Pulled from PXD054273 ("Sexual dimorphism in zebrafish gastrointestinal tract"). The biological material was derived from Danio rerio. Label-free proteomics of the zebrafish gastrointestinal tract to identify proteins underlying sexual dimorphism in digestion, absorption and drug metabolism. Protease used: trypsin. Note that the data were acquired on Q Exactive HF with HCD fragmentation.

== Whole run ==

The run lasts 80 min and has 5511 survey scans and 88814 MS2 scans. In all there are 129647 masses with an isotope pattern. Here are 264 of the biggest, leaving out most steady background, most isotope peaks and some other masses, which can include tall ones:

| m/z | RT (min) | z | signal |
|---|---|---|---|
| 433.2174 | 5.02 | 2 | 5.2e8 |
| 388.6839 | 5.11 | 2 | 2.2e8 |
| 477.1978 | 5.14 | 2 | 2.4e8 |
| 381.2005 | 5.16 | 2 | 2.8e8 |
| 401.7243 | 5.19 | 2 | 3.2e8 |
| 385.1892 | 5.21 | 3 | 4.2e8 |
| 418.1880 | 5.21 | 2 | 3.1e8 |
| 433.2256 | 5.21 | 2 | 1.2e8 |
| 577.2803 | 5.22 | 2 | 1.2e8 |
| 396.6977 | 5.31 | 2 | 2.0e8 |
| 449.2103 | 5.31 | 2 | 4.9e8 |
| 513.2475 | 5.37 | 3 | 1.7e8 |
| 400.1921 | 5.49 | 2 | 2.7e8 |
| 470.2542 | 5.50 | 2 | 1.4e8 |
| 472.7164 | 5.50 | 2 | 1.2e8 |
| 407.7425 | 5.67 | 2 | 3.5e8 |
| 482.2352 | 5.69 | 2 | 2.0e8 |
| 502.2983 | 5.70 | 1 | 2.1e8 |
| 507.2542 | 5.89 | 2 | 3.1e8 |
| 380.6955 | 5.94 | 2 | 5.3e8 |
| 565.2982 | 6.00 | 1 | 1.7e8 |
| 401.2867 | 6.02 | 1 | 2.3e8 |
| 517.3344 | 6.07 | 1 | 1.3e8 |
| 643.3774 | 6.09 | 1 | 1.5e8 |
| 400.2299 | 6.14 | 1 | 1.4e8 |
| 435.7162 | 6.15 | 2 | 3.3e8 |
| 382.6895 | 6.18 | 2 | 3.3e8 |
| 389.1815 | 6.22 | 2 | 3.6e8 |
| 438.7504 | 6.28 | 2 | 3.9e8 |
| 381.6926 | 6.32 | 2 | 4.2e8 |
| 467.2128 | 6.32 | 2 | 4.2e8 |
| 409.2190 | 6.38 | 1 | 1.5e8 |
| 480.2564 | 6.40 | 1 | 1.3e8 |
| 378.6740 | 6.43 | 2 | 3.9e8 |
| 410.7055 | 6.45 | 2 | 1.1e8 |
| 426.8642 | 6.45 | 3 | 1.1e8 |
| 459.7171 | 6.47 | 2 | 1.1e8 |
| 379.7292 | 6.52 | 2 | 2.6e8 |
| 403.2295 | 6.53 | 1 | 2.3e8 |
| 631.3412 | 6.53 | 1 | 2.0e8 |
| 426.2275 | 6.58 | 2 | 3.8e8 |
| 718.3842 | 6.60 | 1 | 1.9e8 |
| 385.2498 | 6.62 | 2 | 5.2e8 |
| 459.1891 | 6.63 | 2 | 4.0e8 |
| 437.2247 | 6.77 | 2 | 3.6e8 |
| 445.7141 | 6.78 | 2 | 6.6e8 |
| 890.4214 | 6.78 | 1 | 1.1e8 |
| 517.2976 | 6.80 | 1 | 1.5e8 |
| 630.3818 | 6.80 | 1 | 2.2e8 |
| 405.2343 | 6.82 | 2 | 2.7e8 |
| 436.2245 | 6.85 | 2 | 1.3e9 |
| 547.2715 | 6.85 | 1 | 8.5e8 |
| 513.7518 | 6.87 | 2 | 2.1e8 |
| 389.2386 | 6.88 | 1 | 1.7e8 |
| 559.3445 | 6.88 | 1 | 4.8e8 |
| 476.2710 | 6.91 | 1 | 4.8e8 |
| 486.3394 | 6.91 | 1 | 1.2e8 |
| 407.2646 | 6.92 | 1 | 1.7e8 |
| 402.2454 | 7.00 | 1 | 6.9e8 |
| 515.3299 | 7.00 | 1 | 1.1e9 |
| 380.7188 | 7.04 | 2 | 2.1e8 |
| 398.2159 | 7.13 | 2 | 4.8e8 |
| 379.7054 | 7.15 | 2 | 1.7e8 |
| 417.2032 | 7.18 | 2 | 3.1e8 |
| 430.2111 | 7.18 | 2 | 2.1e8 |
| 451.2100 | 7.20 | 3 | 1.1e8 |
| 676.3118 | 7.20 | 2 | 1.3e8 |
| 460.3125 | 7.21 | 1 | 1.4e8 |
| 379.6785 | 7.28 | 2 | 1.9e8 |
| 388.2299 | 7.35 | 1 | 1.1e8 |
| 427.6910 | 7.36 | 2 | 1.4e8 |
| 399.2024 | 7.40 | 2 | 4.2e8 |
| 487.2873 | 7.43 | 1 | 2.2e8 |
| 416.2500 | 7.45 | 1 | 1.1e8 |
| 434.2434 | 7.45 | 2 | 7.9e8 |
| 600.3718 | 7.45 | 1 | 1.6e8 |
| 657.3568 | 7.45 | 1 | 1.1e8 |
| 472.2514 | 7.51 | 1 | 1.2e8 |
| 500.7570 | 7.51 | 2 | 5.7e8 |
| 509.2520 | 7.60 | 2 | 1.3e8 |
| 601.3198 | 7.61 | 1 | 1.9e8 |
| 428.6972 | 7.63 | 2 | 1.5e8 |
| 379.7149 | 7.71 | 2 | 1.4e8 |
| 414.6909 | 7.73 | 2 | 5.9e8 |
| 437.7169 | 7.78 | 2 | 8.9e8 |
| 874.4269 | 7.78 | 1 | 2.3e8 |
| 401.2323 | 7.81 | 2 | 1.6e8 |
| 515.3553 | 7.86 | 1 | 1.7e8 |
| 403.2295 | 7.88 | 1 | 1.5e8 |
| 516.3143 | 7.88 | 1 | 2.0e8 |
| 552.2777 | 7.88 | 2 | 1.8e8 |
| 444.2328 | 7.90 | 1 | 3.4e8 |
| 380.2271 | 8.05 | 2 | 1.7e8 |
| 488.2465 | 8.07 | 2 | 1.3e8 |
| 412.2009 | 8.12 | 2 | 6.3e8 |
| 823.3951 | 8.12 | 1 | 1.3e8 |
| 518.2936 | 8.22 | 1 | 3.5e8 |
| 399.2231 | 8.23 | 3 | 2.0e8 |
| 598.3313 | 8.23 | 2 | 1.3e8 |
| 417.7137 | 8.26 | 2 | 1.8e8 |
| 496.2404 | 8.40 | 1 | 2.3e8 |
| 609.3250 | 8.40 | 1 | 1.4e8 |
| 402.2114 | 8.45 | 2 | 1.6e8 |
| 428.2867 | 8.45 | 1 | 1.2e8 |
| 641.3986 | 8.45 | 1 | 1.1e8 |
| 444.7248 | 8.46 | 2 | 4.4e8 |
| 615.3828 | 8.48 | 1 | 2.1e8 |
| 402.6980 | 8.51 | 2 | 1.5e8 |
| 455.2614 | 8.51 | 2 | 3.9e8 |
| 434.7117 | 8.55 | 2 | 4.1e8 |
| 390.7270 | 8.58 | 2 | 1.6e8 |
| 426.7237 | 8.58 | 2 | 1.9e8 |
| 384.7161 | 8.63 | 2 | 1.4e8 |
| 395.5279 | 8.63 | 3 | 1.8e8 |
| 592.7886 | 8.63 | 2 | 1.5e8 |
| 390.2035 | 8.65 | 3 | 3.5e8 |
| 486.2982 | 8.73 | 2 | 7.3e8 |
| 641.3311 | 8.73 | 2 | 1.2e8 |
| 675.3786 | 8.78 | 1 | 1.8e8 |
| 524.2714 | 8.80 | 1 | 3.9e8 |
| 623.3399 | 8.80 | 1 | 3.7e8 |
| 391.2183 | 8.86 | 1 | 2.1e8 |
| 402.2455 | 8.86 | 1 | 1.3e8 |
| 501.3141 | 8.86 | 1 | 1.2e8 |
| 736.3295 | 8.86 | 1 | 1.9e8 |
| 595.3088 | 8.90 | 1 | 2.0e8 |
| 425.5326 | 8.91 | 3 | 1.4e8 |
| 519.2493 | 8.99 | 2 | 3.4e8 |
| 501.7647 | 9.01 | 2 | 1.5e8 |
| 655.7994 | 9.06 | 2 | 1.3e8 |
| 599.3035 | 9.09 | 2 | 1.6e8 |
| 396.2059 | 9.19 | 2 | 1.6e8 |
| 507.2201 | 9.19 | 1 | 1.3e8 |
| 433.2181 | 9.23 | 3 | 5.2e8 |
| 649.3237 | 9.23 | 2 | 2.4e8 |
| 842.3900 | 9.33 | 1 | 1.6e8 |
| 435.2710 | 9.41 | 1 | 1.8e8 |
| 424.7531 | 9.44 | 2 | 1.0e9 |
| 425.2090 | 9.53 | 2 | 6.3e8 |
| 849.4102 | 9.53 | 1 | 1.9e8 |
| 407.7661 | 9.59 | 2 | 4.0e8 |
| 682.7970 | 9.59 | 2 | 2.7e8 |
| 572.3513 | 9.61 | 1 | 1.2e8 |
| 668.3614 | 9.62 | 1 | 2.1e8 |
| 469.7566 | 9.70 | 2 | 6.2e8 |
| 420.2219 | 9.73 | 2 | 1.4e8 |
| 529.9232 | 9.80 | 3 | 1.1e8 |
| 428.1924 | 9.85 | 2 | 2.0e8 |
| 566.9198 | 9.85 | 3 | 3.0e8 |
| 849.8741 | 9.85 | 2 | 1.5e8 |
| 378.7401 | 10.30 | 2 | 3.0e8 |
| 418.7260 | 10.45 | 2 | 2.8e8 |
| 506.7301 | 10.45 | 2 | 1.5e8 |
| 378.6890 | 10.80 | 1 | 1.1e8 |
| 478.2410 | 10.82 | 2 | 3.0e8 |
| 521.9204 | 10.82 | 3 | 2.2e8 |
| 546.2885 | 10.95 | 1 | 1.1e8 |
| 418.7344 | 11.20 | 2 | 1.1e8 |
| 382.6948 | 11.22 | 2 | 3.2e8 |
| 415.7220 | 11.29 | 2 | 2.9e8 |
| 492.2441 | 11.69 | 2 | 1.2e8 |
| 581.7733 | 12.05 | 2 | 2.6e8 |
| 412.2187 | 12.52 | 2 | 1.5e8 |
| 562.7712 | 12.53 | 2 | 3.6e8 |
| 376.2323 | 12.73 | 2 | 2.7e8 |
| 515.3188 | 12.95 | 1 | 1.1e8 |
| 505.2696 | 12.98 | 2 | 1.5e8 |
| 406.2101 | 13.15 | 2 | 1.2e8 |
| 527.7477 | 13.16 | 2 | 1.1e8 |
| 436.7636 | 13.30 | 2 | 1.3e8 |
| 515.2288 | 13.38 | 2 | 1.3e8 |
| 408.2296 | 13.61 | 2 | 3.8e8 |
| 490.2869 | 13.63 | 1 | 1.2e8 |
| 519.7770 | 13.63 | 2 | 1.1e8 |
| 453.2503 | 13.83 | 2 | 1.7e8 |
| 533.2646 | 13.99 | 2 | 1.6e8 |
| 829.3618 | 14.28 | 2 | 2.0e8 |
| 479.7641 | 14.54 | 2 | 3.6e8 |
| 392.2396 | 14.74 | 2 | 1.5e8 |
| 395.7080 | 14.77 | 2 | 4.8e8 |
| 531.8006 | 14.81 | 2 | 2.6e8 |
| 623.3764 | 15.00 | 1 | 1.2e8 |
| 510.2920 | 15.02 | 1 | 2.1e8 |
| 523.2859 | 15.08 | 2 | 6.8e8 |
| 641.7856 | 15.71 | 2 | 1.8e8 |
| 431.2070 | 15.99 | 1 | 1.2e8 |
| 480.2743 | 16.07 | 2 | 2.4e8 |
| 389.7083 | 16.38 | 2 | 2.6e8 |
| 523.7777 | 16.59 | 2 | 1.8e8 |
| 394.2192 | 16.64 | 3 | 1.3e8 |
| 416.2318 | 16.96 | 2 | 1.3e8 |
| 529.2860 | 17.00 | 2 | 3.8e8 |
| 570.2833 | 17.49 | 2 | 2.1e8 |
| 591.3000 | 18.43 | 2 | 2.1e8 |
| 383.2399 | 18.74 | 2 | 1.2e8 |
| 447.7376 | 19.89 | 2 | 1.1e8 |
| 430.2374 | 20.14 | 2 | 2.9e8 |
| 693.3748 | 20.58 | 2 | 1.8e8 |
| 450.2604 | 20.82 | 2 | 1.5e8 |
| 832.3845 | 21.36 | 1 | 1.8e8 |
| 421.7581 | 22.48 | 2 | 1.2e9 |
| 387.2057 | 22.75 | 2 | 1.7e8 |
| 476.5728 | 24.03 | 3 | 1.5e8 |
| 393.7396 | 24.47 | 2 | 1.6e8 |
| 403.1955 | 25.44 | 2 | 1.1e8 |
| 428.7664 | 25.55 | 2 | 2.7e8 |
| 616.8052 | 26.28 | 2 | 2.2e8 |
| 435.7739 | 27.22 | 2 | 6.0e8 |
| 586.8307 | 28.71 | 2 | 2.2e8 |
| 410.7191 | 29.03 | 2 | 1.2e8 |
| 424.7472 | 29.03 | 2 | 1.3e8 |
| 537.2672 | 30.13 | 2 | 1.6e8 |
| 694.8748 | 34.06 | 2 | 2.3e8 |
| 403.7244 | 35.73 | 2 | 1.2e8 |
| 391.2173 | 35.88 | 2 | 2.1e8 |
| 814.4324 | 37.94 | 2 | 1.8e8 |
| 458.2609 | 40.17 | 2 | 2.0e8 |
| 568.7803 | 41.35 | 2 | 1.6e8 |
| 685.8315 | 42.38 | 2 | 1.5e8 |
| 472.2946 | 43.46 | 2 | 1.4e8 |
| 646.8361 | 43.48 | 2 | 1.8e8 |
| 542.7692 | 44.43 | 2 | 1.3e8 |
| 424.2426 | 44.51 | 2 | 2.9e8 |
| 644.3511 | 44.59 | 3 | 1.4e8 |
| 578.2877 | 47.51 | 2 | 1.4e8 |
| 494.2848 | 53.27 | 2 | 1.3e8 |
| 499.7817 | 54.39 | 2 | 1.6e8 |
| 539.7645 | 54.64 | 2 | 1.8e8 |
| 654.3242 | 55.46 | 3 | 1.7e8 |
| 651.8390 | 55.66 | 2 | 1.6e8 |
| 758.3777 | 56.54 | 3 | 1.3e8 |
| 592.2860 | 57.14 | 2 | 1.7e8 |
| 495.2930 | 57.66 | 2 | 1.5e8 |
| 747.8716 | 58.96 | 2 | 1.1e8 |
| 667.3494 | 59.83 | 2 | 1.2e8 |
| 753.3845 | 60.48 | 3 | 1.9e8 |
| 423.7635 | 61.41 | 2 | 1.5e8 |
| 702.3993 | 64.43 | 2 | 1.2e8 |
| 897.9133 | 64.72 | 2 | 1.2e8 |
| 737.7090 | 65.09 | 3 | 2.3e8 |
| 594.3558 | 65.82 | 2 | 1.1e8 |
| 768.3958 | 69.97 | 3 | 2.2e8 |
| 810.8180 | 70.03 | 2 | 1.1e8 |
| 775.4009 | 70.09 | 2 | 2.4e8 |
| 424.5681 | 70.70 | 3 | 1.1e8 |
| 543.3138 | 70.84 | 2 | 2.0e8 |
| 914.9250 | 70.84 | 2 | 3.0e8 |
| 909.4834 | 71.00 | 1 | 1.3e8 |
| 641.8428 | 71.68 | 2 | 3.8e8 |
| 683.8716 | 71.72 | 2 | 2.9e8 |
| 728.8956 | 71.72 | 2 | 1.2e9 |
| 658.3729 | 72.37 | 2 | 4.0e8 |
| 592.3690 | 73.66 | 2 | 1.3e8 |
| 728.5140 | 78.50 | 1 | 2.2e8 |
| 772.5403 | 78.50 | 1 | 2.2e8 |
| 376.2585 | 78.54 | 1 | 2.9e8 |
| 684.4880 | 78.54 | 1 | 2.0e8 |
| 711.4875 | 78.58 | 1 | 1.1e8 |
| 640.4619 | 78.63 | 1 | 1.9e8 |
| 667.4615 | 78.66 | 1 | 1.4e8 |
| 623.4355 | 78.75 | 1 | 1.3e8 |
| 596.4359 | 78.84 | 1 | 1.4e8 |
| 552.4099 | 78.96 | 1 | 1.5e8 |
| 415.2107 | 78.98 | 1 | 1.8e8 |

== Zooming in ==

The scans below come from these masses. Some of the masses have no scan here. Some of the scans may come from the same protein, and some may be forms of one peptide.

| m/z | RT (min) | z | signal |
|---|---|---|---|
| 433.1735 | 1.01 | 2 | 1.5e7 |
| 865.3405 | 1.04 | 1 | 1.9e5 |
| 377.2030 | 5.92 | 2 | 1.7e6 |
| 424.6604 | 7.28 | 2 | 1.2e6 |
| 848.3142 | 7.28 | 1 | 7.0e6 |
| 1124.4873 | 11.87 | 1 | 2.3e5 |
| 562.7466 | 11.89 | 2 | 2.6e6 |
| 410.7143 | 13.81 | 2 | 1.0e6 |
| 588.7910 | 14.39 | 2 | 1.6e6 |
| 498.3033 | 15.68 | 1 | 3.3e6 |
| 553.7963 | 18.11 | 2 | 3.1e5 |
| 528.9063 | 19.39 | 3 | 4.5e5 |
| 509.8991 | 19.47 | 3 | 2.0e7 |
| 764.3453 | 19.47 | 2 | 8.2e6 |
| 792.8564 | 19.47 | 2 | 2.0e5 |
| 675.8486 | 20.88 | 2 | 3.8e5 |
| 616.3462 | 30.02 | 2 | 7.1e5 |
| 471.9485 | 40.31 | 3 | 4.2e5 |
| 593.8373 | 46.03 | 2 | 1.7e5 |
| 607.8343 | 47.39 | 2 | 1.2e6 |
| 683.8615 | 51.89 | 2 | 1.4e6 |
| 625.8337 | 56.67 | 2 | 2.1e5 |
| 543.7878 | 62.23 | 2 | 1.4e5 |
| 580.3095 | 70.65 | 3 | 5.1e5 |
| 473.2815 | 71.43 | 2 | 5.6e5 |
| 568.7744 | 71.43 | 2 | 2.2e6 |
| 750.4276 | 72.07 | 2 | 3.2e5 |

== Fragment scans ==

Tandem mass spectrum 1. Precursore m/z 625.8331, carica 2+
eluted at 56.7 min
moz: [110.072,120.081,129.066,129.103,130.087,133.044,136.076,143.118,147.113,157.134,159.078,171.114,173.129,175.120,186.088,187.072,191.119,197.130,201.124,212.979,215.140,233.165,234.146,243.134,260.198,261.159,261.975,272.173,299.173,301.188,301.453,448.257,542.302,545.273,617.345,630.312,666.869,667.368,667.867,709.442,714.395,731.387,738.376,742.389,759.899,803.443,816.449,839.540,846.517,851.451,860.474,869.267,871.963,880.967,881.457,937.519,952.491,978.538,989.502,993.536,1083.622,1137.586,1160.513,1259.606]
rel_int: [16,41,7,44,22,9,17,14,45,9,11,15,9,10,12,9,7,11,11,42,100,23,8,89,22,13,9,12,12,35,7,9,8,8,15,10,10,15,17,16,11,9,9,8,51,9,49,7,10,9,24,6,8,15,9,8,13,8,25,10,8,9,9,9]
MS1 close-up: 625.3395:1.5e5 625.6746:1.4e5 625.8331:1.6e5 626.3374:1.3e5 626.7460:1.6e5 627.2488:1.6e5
What each peak is: 147.113 is y1 +K, 234.146 is y2 +S, 738.376 is y6, 851.451 is y7 +I, 952.491 is y8 +T, 1137.586 is y10 +GQ, 171.114 is b2 +LG, 299.173 is b3 +Q, 129.103 is y1-H2O, 130.087 is y1-NH3, 143.118 is a2, 120.081 is immonium F
Match: LGQTIDEFISK
Estimated confidence: firm
Could also be: none close
Further peaks fit a co-eluting peptide: SAVM(ox)ATLLFPGK (2+), giving 159.078 is b2, 301.188 is y3, 448.257 is y4, 803.443 is b8, 846.517 is y8

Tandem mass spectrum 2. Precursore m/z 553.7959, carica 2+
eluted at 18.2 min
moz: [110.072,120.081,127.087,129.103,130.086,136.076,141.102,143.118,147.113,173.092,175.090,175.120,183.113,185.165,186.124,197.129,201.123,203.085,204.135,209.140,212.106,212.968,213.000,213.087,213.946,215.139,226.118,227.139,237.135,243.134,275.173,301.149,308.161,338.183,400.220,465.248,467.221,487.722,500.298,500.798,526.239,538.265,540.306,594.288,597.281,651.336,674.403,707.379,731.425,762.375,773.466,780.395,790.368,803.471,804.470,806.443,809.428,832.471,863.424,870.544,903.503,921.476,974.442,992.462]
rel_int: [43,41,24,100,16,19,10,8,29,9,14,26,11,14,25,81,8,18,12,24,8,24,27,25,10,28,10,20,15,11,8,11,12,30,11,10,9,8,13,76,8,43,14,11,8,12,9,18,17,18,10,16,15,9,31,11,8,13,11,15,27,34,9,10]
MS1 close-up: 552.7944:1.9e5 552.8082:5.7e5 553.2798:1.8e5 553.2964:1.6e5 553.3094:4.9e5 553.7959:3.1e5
What each peak is: 147.113 is y1 +K, 465.248 is y4 +FGN, 594.288 is y5 +E, 707.379 is y6 +I, 806.443 is y7 +V, 921.476 is y8 +D, 186.124 is b2 +GK, 301.149 is b3 +D, 400.220 is b4 +V, 129.103 is y1-H2O, 130.086 is y1-NH3, 120.081 is immonium F
Match: GKDVIEFGNK
Estimated confidence: firm
Could also be: none close

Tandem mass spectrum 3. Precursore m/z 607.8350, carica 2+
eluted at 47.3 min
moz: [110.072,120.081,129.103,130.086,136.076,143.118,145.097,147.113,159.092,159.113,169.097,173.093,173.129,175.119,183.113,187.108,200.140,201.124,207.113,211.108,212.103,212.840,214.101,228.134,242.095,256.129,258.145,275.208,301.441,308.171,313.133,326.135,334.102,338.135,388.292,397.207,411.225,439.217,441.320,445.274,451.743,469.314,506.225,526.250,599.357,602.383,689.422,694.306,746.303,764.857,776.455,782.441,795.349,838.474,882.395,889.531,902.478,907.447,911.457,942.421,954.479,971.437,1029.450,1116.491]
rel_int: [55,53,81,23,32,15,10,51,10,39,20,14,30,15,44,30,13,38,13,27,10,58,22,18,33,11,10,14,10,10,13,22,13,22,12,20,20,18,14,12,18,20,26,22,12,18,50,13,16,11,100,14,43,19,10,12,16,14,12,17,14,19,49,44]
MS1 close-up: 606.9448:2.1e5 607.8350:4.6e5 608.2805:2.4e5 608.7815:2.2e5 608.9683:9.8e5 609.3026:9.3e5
What each peak is: 147.113 is y1 +K, 275.208 is y2 +K, 388.292 is y3 +L, 602.383 is y5 +VD, 689.422 is y6 +S, 776.455 is y7 +S, 889.531 is y8 +L, 445.274 is y8^2, 211.108 is b2 +(pyro)-QV, 326.135 is b3 +D, 439.217 is b4 +L, 526.250 is b5 +S, 129.103 is y1-H2O, 130.086 is y1-NH3, 183.113 is a2, 411.225 is a4
Match: (pyro)-QVDLSSVDLKK
Estimated confidence: firm
Could also be: none close

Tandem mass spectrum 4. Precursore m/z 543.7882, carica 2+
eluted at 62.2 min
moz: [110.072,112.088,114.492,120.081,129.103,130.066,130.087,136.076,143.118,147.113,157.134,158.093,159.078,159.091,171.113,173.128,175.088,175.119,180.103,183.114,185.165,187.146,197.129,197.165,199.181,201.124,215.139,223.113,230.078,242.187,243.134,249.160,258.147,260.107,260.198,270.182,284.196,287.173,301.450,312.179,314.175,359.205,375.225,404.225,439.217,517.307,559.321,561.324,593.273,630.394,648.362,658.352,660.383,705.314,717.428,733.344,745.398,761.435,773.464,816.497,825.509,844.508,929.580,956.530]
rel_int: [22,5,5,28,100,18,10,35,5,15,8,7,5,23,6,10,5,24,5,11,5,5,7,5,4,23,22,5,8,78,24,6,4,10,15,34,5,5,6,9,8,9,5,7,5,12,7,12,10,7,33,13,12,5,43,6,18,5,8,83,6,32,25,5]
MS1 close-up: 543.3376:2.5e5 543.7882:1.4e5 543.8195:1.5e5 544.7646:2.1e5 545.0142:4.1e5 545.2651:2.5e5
Against scan 3, the neutral mass is about 128.09 Da lighter. Recurring here: that scan's b4 and y1. Moved by the same mass: that scan's y3 to 260.198 (y2 here), y6 to 561.324 (y5 here), y7 to 648.362 (y6 here), y8 to 761.435 (y7 here).
What each peak is: 147.113 is y1 +K, 260.198 is y2 +L, 375.225 is y3 +D, 561.324 is y5 +SV, 648.362 is y6 +S, 761.435 is y7 +L, 439.217 is b4, 129.103 is y1-H2O, 130.087 is y1-NH3, 242.187 is y2-H2O, 183.114 is a2
Match: (pyro)-QVDLSSVDLK
Estimated confidence: good
Could also be: none close

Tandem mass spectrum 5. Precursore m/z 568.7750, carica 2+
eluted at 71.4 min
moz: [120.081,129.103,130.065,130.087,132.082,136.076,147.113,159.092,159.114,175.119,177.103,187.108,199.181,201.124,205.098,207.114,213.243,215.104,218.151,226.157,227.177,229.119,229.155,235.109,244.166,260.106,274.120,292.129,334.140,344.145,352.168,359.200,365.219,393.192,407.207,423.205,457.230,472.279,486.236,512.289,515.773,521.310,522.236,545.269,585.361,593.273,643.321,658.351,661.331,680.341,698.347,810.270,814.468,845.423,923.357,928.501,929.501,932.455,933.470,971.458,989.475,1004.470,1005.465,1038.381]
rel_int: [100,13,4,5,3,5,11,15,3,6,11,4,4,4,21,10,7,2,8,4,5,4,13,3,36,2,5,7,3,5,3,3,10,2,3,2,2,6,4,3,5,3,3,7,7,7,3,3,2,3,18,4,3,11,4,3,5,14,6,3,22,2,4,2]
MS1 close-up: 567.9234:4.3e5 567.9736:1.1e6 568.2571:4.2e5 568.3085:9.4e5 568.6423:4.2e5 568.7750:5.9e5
What each peak is: 147.113 is y1 +K, 218.151 is y2 +A, 365.219 is y3 +F, 512.289 is y4 +F, 698.347 is y6 +EG, 845.423 is y7 +F, 932.455 is y8 +S, 989.475 is y9 +G, 205.098 is b2 +FG, 292.129 is b3 +S, 129.103 is y1-H2O, 130.087 is y1-NH3, 201.124 is y2-NH3, 680.341 is y6-H2O, 971.458 is y9-H2O, 486.236 is y9-H2O^2, 274.120 is b3-H2O, 177.103 is a2, 207.114 is SF-CO internal, 235.109 is SF internal, 334.140 is FEG internal, 352.168 is GFF internal, 423.205 is GFFA internal, 120.081 is immonium F
Match: FGSFEGFFAK
Estimated confidence: firm
Could also be: none close
Further peaks fit a co-eluting peptide: EKGQAFLDDLILDPK (3+), giving 244.166 is y2, 472.279 is y4, 585.361 is y5, 661.331 is b6, 928.501 is y8, 1004.470 is b9

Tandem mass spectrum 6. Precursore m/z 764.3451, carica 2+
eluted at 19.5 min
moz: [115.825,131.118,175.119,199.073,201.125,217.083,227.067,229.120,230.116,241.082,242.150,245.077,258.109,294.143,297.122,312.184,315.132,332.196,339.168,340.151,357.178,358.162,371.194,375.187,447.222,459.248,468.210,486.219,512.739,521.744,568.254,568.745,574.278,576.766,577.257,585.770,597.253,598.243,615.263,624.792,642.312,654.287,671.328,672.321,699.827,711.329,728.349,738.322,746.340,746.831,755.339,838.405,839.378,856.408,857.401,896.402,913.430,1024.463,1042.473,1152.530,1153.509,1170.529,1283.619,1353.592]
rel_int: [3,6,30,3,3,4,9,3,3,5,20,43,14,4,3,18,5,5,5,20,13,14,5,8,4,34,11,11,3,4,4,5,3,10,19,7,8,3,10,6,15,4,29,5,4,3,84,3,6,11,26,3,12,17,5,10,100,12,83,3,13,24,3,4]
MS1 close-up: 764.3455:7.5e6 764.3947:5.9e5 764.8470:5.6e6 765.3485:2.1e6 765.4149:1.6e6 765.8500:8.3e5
What each peak is: 175.119 is y1 +R, 459.248 is y3 +FH, 574.278 is y4 +D, 671.328 is y5 +P, 728.349 is y6 +G, 856.408 is y7 +Q, 913.430 is y8 +G, 1042.473 is y9 +E, 521.744 is y9^2, 1170.529 is y10 +Q, 585.770 is y10^2, 1283.619 is y11 +L, 642.312 is y11^2, 699.827 is y12^2 +D, 245.077 is b2 +ED, 358.162 is b3 +L, 486.219 is b4 +Q, 615.263 is b5 +E, 711.329 is y6-NH3, 838.405 is y7-H2O, 839.378 is y7-NH3, 896.402 is y8-NH3, 1024.463 is y9-H2O, 512.739 is y9-H2O^2, 1152.530 is y10-H2O, 1153.509 is y10-NH3, 576.766 is y10-H2O^2, 577.257 is y10-NH3^2, 227.067 is b2-H2O, 340.151 is b3-H2O, 468.210 is b4-H2O, 597.253 is b5-H2O, 598.243 is b5-NH3, 217.083 is a2, 755.339 is precursor-H2O^2, 201.125 is DL-CO internal, 229.120 is DL internal, 230.116 is QE-CO internal, 242.150 is LQ internal, 258.109 is QE internal, 297.122 is QEG-H2O internal, 315.132 is QEG internal, 357.178 is DLQ internal, 371.194 is LQE internal
Match: EDLQEGQGPDFHR
Estimated confidence: firm
Could also be: none close

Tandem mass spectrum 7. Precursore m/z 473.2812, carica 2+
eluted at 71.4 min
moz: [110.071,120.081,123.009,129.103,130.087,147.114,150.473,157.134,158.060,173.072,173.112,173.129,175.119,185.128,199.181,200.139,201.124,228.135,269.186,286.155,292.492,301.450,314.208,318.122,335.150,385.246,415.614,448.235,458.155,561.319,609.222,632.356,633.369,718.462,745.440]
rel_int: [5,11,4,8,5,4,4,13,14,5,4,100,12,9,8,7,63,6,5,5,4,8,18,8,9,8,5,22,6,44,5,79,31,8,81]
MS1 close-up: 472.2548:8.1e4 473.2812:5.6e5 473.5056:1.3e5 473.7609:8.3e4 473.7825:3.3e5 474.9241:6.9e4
What each peak is: 175.119 is y1 +R, 335.150 is y2 +C(cam), 448.235 is y3 +L, 561.319 is y4 +L, 632.356 is y5 +A, 745.440 is y6 +L, 201.124 is b2 +SL, 314.208 is b3 +L, 385.246 is b4 +A, 318.122 is y2-NH3, 173.129 is a2, 157.134 is LA-CO internal, 185.128 is LA internal
Match: SLLALLC(cam)R
Estimated confidence: firm
Could also be: none close

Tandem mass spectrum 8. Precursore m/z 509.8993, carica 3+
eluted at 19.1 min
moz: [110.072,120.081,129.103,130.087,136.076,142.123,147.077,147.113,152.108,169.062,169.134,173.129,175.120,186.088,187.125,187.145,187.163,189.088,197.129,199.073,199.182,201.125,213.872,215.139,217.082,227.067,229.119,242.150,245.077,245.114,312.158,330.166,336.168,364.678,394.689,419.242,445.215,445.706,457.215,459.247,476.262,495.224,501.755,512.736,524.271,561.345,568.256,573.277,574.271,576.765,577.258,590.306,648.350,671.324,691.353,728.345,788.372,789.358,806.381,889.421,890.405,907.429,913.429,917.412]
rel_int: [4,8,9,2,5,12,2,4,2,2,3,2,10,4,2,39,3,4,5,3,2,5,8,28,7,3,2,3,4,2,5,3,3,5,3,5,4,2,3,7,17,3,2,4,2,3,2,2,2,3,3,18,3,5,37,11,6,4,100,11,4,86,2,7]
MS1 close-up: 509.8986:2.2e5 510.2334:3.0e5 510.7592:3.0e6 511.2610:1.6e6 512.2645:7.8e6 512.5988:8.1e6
Same neutral mass as scan 6, in a different charge state and at about the same time. The peaks in common include that scan's b2, y1, y3, y4, y5, y6 and y8.
What each peak is: 175.120 is y1 +R, 459.247 is y3 +FH, 574.271 is y4 +D, 671.324 is y5 +P, 336.168 is y5^2, 728.345 is y6 +G, 364.678 is y6^2, 913.429 is y8 +GQ, 457.215 is y8^2, 245.077 is b2 +ED, 512.736 is y9-H2O^2, 576.765 is y10-H2O^2, 577.258 is y10-NH3^2, 227.067 is b2-H2O, 217.082 is a2, 330.166 is a3, 110.072 is immonium H, 120.081 is immonium F
Match: EDLQEGQGPDFHR
Estimated confidence: firm
Could also be: none close

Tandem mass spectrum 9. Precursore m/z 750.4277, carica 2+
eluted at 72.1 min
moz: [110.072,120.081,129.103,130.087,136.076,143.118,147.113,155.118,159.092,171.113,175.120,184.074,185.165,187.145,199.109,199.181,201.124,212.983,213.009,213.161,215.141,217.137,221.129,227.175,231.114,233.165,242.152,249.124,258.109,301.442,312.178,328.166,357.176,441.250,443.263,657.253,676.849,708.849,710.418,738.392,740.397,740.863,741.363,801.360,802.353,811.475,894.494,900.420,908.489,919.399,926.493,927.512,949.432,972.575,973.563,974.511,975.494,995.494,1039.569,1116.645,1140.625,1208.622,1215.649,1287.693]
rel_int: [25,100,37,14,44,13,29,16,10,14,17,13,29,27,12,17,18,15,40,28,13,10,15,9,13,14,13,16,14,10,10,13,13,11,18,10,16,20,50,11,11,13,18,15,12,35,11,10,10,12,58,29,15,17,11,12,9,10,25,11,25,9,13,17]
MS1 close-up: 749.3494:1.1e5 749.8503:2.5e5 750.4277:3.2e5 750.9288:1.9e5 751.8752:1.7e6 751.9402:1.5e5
What each peak is: 175.120 is y1 +R, 710.418 is y6, 811.475 is y7 +T, 926.493 is y8 +D, 1039.569 is y9 +L, 1140.625 is y10 +T, 1287.693 is y11 +F, 213.161 is b2 +LV, 908.489 is y8-H2O, 443.263 is b4-H2O, 185.165 is a2, 120.081 is immonium F
Match: LVFTLDTPPVLER
Estimated confidence: firm
Could also be: none close

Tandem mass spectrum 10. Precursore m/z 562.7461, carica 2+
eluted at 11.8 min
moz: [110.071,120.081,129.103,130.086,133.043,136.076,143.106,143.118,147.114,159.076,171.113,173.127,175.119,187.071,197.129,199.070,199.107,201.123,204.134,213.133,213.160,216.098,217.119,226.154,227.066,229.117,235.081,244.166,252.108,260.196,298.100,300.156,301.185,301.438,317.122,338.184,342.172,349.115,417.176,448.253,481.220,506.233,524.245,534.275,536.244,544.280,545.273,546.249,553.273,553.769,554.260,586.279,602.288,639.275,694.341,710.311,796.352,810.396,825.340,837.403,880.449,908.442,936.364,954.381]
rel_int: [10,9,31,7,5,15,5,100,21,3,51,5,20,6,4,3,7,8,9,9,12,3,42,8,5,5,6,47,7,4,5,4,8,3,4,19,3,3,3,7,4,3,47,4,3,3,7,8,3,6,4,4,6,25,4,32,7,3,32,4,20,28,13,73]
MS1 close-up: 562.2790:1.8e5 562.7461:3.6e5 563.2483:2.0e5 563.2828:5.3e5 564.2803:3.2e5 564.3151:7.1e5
What each peak is: 175.119 is y1 +R, 338.184 is y2 +Y, 524.245 is y4 +GE, 639.275 is y5 +D, 710.311 is y6 +A, 825.340 is y7 +D, 954.381 is y8 +E, 171.113 is b2 +AV, 300.156 is b3 +E, 506.233 is y4-H2O, 936.364 is y8-H2O, 143.118 is a2, 159.076 is DA-CO internal, 187.071 is DA internal, 201.123 is VE-CO internal, 229.117 is VE internal, 136.076 is immonium Y
Match: AVEDADGEYR
Estimated confidence: firm
Could also be: none close

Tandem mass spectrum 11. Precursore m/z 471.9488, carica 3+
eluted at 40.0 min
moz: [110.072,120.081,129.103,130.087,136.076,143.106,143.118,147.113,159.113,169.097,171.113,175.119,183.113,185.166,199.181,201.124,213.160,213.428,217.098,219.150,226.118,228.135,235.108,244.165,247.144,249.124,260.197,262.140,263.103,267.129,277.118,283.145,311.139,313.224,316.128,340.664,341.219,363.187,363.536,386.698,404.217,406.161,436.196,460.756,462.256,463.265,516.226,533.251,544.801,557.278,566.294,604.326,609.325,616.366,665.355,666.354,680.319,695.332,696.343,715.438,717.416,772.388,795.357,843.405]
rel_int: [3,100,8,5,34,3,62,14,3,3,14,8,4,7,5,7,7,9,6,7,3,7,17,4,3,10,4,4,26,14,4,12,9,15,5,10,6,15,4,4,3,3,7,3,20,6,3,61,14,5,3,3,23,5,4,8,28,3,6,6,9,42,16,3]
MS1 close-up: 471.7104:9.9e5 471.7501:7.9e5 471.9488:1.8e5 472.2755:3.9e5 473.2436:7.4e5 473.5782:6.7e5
What each peak is: 175.119 is y1 +R, 557.278 is y5, 404.217 is y7^2 +HI, 460.756 is y8^2 +I, 544.801 is y10^2 +PA, 363.536 is y10^3, 213.160 is b2 +VL, 185.166 is a2, 110.072 is immonium H
Match: VLIPAIHIHSTGR
Estimated confidence: tentative
Could also be: none close

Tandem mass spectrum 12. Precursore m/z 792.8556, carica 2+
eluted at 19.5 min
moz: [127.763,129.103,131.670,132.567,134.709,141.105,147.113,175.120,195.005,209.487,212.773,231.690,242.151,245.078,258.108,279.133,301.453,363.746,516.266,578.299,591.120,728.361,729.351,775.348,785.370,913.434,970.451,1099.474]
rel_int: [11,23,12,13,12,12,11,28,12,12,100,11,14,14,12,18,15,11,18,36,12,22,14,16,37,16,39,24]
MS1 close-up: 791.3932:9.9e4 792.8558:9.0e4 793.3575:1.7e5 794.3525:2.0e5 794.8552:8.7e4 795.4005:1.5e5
Compared with scan 8, the neutral mass is about 57.02 Da heavier. The peaks in common include that scan's b2 and y1. Moved by the same mass: scan 8's y3 to 516.266, y5 to 728.361, y6 to 785.370, y8 to 970.451.
What each peak is: 175.120 is y1 +R, 516.266 is y3 +FH(cam), 728.361 is y5 +PD, 785.370 is y6 +G, 913.434 is y7 +Q, 970.451 is y8 +G, 1099.474 is y9 +E, 245.078 is b2 +ED
Match: EDLQEGQGPDFH(cam)R
Estimated confidence: fair
Could also be: none close

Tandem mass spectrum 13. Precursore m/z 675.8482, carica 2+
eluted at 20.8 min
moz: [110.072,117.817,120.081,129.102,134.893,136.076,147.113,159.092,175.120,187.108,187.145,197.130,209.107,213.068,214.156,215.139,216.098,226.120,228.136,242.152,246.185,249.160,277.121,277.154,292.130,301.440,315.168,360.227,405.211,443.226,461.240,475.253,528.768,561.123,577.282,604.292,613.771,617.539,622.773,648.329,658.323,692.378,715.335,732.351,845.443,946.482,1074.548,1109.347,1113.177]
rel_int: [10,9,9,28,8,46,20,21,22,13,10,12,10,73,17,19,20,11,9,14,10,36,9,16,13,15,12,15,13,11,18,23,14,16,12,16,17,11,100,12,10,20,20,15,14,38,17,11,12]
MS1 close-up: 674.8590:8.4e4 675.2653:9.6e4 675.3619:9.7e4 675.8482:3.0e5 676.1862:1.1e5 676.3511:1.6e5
What each peak is: 147.113 is y1 +K, 246.185 is y2 +V, 360.227 is y3 +N, 475.253 is y4 +N(deam), 604.292 is y5 +E, 732.351 is y6 +Q, 845.443 is y7 +I, 946.482 is y8 +T, 1074.548 is y9 +Q, 277.154 is b2 +LY, 405.211 is b3 +Q, 129.102 is y1-H2O, 715.335 is y6-NH3, 528.768 is y9-H2O^2, 249.160 is a2, 136.076 is immonium Y
Match: LYQTIQEN(deam)NVK
Estimated confidence: good
Could also be: LYQTIQENN(deam)VK, speculative

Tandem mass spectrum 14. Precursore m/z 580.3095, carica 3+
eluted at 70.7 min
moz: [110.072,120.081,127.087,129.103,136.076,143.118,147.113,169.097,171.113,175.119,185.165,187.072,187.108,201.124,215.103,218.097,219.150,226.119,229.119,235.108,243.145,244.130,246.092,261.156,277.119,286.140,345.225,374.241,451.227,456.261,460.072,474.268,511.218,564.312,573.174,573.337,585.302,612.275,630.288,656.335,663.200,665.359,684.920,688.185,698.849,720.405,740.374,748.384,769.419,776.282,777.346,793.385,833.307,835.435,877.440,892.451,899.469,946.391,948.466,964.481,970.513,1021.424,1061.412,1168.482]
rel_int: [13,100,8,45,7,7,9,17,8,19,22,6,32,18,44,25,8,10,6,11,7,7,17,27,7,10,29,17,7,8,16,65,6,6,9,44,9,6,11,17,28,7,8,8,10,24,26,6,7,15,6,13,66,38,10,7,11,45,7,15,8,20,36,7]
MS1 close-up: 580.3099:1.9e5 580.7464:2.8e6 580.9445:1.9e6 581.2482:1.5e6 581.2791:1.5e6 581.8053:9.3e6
What each peak is: 175.119 is y1 +R, 665.359 is y5, 899.469 is y7 +SF, 970.513 is y8 +A, 456.261 is b4, 585.302 is b5 +E, 656.335 is b6 +A, 769.419 is b7 +L, 120.081 is immonium F, 136.076 is immonium Y
Match: RTPTEALASFDYIVR
Estimated confidence: fair
Could also be: none close

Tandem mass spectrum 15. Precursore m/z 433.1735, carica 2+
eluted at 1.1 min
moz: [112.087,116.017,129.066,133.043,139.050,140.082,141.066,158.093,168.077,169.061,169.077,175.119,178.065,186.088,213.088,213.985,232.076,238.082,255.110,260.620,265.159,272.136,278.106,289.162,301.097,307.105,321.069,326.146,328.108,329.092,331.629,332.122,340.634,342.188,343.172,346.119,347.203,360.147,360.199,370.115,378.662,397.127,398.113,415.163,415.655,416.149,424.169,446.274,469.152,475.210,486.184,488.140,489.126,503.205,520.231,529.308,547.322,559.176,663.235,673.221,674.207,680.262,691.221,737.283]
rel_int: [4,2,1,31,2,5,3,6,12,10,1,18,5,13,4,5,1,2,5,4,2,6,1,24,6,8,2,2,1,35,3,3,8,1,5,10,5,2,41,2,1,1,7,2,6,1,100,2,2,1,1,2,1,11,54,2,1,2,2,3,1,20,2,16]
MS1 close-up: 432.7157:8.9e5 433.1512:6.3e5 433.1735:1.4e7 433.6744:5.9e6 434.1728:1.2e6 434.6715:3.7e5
What each peak is: 175.119 is y1 +R, 289.162 is y2 +N, 360.199 is y3 +A, 520.231 is y4 +C(cam), 260.620 is y4^2, 680.262 is y5 +C(cam), 340.634 is y5^2, 737.283 is y6 +G, 186.088 is b2 +QG, 346.119 is b3 +C(cam), 272.136 is y2-NH3, 342.188 is y3-H2O, 343.172 is y3-NH3, 503.205 is y4-NH3, 663.235 is y5-NH3, 332.122 is y5-NH3^2, 168.077 is b2-H2O, 169.061 is b2-NH3, 328.108 is b3-H2O, 329.092 is b3-NH3, 488.140 is b4-H2O, 489.126 is b4-NH3, 559.176 is b5-H2O, 673.221 is b6-H2O, 674.207 is b6-NH3, 158.093 is a2, 424.169 is precursor-H2O^2, 232.076 is C(cam)A internal, 321.069 is C(cam)C(cam) internal, 112.087 is immonium R-NH3, 133.043 is immonium C(cam)
Match: QGC(cam)C(cam)ANR
Estimated confidence: firm
Could also be: none close

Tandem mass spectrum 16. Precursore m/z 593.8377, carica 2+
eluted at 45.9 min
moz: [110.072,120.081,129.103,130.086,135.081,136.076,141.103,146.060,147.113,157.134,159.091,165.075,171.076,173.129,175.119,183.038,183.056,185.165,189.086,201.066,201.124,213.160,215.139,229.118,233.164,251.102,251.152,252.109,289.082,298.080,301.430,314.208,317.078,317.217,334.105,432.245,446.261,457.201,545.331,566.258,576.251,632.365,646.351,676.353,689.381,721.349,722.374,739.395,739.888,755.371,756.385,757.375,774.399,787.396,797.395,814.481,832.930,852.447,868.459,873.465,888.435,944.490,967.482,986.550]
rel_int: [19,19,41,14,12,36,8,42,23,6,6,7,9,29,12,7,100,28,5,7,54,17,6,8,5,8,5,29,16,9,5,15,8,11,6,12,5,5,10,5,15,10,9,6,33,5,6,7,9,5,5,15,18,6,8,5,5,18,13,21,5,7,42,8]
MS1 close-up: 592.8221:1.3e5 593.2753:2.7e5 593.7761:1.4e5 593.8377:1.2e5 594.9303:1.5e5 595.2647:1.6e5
What each peak is: 147.113 is y1 +K, 446.261 is y4 +GIE, 774.399 is y7 +QAE, 873.465 is y8 +V, 986.550 is y9 +L, 201.124 is b2 +SL, 314.208 is b3 +L, 129.103 is y1-H2O, 130.086 is y1-NH3, 756.385 is y7-H2O, 757.375 is y7-NH3, 173.129 is a2
Match: SLLVQAEGIEK
Estimated confidence: firm
Could also be: none close

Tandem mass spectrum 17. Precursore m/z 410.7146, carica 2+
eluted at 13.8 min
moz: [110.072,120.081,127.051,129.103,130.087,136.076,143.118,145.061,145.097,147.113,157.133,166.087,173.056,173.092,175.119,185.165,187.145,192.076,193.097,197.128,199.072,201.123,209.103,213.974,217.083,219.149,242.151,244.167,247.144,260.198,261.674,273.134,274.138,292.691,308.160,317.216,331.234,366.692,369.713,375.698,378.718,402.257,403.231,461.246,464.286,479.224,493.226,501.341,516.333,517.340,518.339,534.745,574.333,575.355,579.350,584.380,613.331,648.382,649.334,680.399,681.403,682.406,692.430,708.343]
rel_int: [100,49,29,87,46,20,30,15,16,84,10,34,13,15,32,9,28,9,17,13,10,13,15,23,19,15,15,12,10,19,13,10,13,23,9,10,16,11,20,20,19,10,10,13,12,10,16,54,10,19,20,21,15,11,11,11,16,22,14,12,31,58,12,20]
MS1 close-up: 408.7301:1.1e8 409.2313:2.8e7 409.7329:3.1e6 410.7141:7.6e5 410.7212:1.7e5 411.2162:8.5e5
What each peak is: 147.113 is y1 +K, 260.198 is y2 +I, 331.234 is y3 +A, 501.341 is y5 +GL, 648.382 is y6 +M(ox), 173.056 is b2 +GD, 129.103 is y1-H2O, 130.087 is y1-NH3, 584.380 is y6-CH4SO, 145.061 is a2, 378.718 is precursor-CH4SO^2
Match: GDM(ox)GLAIK
Estimated confidence: firm
Could also be: none close

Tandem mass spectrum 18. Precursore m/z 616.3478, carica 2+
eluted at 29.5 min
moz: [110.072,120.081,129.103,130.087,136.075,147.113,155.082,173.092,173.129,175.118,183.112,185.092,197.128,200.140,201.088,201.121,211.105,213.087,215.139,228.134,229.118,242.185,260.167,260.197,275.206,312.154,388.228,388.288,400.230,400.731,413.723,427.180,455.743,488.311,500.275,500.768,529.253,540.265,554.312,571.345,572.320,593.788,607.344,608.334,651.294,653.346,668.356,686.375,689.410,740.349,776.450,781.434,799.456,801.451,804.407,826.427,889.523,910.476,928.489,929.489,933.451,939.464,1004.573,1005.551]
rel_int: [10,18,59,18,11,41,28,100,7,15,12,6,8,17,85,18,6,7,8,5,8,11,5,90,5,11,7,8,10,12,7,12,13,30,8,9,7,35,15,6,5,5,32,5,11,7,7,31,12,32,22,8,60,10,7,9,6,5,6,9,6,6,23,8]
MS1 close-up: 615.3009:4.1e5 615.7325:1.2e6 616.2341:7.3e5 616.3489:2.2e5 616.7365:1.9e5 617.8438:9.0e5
Compared with scan 3, the neutral mass is about 17.03 Da heavier. Shared peaks include scan 3's y1, y2, y3, y6, y7 and y8. Moved by the same mass: scan 3's b2 to 228.134.
What each peak is: 147.113 is y1 +K, 275.206 is y2 +K, 388.288 is y3 +L, 689.410 is y6 +SVD, 776.450 is y7 +S, 889.523 is y8 +L, 1004.573 is y9 +D, 228.134 is b2 +QV, 129.103 is y1-H2O, 130.087 is y1-NH3, 211.105 is b2-NH3, 939.464 is b9-H2O, 200.140 is a2, 607.344 is precursor-H2O^2
Match: QVDLSSVDLKK
Estimated confidence: firm
Could also be: none close

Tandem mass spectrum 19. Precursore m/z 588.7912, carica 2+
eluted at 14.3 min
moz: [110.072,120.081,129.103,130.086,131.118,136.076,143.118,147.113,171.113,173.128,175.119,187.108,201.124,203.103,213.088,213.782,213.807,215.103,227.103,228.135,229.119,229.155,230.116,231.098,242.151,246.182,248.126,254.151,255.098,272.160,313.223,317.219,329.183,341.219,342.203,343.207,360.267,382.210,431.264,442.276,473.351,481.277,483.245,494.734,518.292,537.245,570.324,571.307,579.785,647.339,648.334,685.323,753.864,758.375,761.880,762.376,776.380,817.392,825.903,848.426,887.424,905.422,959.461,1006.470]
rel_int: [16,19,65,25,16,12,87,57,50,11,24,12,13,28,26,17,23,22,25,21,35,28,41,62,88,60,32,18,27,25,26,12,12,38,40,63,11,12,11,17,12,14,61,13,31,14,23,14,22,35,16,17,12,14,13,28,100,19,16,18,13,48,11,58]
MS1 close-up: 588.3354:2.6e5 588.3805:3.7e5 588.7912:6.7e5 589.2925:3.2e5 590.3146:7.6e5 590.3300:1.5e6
What each peak is: 147.113 is y1 +K, 246.182 is y2 +V, 317.219 is y3 +A, 431.264 is y4 +N, 518.292 is y5 +S, 647.339 is y6 +E, 776.380 is y7 +E, 905.422 is y8 +E, 1006.470 is y9 +T, 171.113 is b2 +GL, 272.160 is b3 +T, 129.103 is y1-H2O, 130.086 is y1-NH3, 229.155 is y2-NH3, 758.375 is y7-H2O, 494.734 is y9-H2O^2, 254.151 is b3-H2O, 143.118 is a2, 579.785 is precursor-H2O^2
Match: GLTEEESNAVK
Estimated confidence: firm
Could also be: none close

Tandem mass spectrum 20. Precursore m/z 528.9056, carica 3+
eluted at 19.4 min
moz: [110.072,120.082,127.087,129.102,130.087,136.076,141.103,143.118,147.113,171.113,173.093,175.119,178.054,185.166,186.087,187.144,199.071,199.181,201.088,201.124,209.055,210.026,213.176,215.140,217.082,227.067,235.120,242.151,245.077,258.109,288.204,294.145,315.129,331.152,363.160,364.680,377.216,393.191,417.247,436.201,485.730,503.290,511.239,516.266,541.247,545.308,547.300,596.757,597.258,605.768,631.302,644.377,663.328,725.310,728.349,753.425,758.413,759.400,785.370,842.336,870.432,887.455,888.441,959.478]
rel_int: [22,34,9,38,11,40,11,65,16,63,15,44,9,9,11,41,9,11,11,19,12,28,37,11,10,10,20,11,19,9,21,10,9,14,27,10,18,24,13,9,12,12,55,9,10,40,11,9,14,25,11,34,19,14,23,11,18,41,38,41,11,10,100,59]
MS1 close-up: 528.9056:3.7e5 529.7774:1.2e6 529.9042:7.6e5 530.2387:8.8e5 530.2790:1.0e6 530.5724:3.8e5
Against scan 8, this peptide measures about 57.02 Da heavier. Recurring here: scan 8's b2 and y1. Shifted by that mass, divided by the ion's charge: scan 8's y3 to 516.266, y4 to 631.302, y5 to 728.349, y5^2 to 364.680, y6 to 785.370.
What each peak is: 175.119 is y1 +R, 516.266 is y3 +FH(cam), 631.302 is y4 +D, 728.349 is y5 +P, 364.680 is y5^2, 785.370 is y6 +G, 393.191 is y6^2, 485.730 is y8^2 +GQ, 245.077 is b2 +ED, 541.247 is y9-H2O^2, 605.768 is y10-NH3^2, 227.067 is b2-H2O, 597.258 is b5-H2O, 217.082 is a2, 315.129 is QEG internal, 110.072 is immonium H, 120.082 is immonium F
Match: EDLQEGQGPDFH(cam)R
Estimated confidence: fair
Could also be: none close

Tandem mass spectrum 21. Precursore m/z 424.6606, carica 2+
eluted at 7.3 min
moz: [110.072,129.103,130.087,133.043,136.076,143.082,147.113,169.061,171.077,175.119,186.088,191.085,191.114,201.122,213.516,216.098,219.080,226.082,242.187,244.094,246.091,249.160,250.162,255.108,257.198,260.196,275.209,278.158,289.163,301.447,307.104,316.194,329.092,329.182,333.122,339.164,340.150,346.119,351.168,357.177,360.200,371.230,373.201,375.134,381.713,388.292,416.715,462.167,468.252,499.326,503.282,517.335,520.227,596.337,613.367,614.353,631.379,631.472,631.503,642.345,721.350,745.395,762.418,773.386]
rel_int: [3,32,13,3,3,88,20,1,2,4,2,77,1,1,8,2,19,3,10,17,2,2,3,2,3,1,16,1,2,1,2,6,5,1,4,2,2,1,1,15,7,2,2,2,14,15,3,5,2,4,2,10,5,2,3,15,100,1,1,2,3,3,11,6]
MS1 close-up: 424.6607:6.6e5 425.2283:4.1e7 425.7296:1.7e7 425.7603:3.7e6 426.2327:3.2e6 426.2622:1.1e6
Relative to scan 15, this peptide measures about 17.03 Da lighter. Shared peaks include that scan's y1, y2, y3 and y4. Moved by the same mass: that scan's b2 to 169.061, b3 to 329.092.
What each peak is: 175.119 is y1 +R, 289.163 is y2 +N, 360.200 is y3 +A, 520.227 is y4 +C(cam), 169.061 is b2 +(pyro)-QG, 329.092 is b3 +C(cam), 133.043 is immonium C(cam)
Match: (pyro)-QGC(cam)C(cam)ANR
Estimated confidence: good
Could also be: none close
Further peaks fit a co-eluting peptide: SMNELKK (2+), giving 147.113 is y1, 219.080 is b2, 275.209 is y2, 333.122 is b3, 388.292 is y3, 462.167 is b4, 517.335 is y4, 631.379 is y5, 762.418 is y6

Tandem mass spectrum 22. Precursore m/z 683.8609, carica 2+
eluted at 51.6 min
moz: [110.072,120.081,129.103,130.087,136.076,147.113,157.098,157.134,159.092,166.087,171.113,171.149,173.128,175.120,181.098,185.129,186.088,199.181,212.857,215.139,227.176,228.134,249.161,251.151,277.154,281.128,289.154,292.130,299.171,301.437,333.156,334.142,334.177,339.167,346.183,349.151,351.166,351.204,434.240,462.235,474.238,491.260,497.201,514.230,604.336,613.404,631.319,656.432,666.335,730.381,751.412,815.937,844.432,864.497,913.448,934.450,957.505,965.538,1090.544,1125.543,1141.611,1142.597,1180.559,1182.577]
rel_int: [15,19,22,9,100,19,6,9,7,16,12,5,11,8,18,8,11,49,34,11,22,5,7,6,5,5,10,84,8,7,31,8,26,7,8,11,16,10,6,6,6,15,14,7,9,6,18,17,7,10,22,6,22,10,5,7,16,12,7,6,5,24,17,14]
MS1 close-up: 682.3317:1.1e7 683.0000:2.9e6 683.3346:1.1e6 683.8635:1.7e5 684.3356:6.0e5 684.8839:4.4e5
What each peak is: 175.120 is y1 +R, 491.260 is y5, 604.336 is y6 +I, 751.412 is y7 +F, 864.497 is y8 +I, 965.538 is y9 +T, 1182.577 is y11 +GC(cam), 185.129 is b2 +LA, 474.238 is y5-NH3, 157.134 is a2, 120.081 is immonium F
Match: LAGC(cam)TIFITGASR
Estimated confidence: good
Could also be: none close

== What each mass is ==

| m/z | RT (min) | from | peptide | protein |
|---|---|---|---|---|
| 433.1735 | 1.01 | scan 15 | QGC(cam)C(cam)ANR | tm4sf21b |
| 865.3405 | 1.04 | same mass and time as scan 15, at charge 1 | QGC(cam)C(cam)ANR | tm4sf21b |
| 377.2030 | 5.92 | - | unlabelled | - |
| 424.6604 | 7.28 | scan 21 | (pyro)-QGC(cam)C(cam)ANR | tm4sf21b |
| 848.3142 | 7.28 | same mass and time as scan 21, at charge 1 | (pyro)-QGC(cam)C(cam)ANR | tm4sf21b |
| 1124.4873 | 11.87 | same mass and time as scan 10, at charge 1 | AVEDADGEYR | tm4sf21b |
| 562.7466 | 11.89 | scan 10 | AVEDADGEYR | tm4sf21b |
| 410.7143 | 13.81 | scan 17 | GDM(ox)GLAIK | hsdl2 |
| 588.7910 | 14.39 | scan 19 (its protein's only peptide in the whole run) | GLTEEESNAVK | tmem120ab (rests on one peptide) |
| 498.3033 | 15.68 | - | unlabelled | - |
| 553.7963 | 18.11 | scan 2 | GKDVIEFGNK | ptges2 |
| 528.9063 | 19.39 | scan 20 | EDLQEGQGPDFH(cam)R (uncertain) | zgc:77739, if the peptide is right |
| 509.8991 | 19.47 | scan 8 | EDLQEGQGPDFHR | zgc:77739 |
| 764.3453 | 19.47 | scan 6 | EDLQEGQGPDFHR | zgc:77739 |
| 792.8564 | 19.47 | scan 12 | EDLQEGQGPDFH(cam)R (uncertain) | zgc:77739, if the peptide is right |
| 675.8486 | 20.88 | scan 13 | LYQTIQEN(deam)NVK (site uncertain) | manf |
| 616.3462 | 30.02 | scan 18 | QVDLSSVDLKK | manf |
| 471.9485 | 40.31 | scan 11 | VLIPAIHIHSTGR (uncertain) | tm4sf21b, if the peptide is right |
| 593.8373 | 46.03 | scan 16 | SLLVQAEGIEK | a2m2h |
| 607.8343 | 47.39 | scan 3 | (pyro)-QVDLSSVDLKK | manf |
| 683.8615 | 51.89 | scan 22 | LAGC(cam)TIFITGASR | hsdl2 |
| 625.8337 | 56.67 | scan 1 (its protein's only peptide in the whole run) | LGQTIDEFISK | Ubiquitin carboxyl-terminal hydrolase 12A-like (A0AC58G3S2) (rests on one peptide) |
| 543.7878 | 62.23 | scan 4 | (pyro)-QVDLSSVDLK | manf |
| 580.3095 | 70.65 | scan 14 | RTPTEALASFDYIVR (uncertain) | ptges2, if the peptide is right |
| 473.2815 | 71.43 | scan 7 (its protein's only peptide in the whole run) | SLLALLC(cam)R | aar2 (rests on one peptide) |
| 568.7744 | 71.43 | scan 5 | FGSFEGFFAK | ptges2 |
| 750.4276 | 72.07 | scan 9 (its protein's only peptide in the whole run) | LVFTLDTPPVLER | dcun1d3 (rests on one peptide) |

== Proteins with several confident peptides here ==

- Scans 2 and 5: 2 peptides of Prostaglandin E synthase 2 (ptges2, Q7ZUC7). These scans cover residues 202-211 and 273-282 of its 377 residues. Scan 14 may belong here too.
- Scans 3, 4, 13 and 18: 3 peptides of Mesencephalic astrocyte-derived neurotrophic factor precursor (manf, Q08CA7). These scans cover residues 38-48 and 122-132 of its 180 residues.
- Scans 10, 15 and 21: 2 peptides of Uncharacterized protein LOC563398 (tm4sf21b, A9UL52). These scans cover residues 38-47 and 78-84 of its 196 residues. Scan 11 may belong here too.
- Scans 17 and 22: 2 peptides of Hydroxysteroid dehydrogenase-like protein 2 (hsdl2, Q6P5L8). These scans cover residues 8-20 and 396-403 of its 415 residues.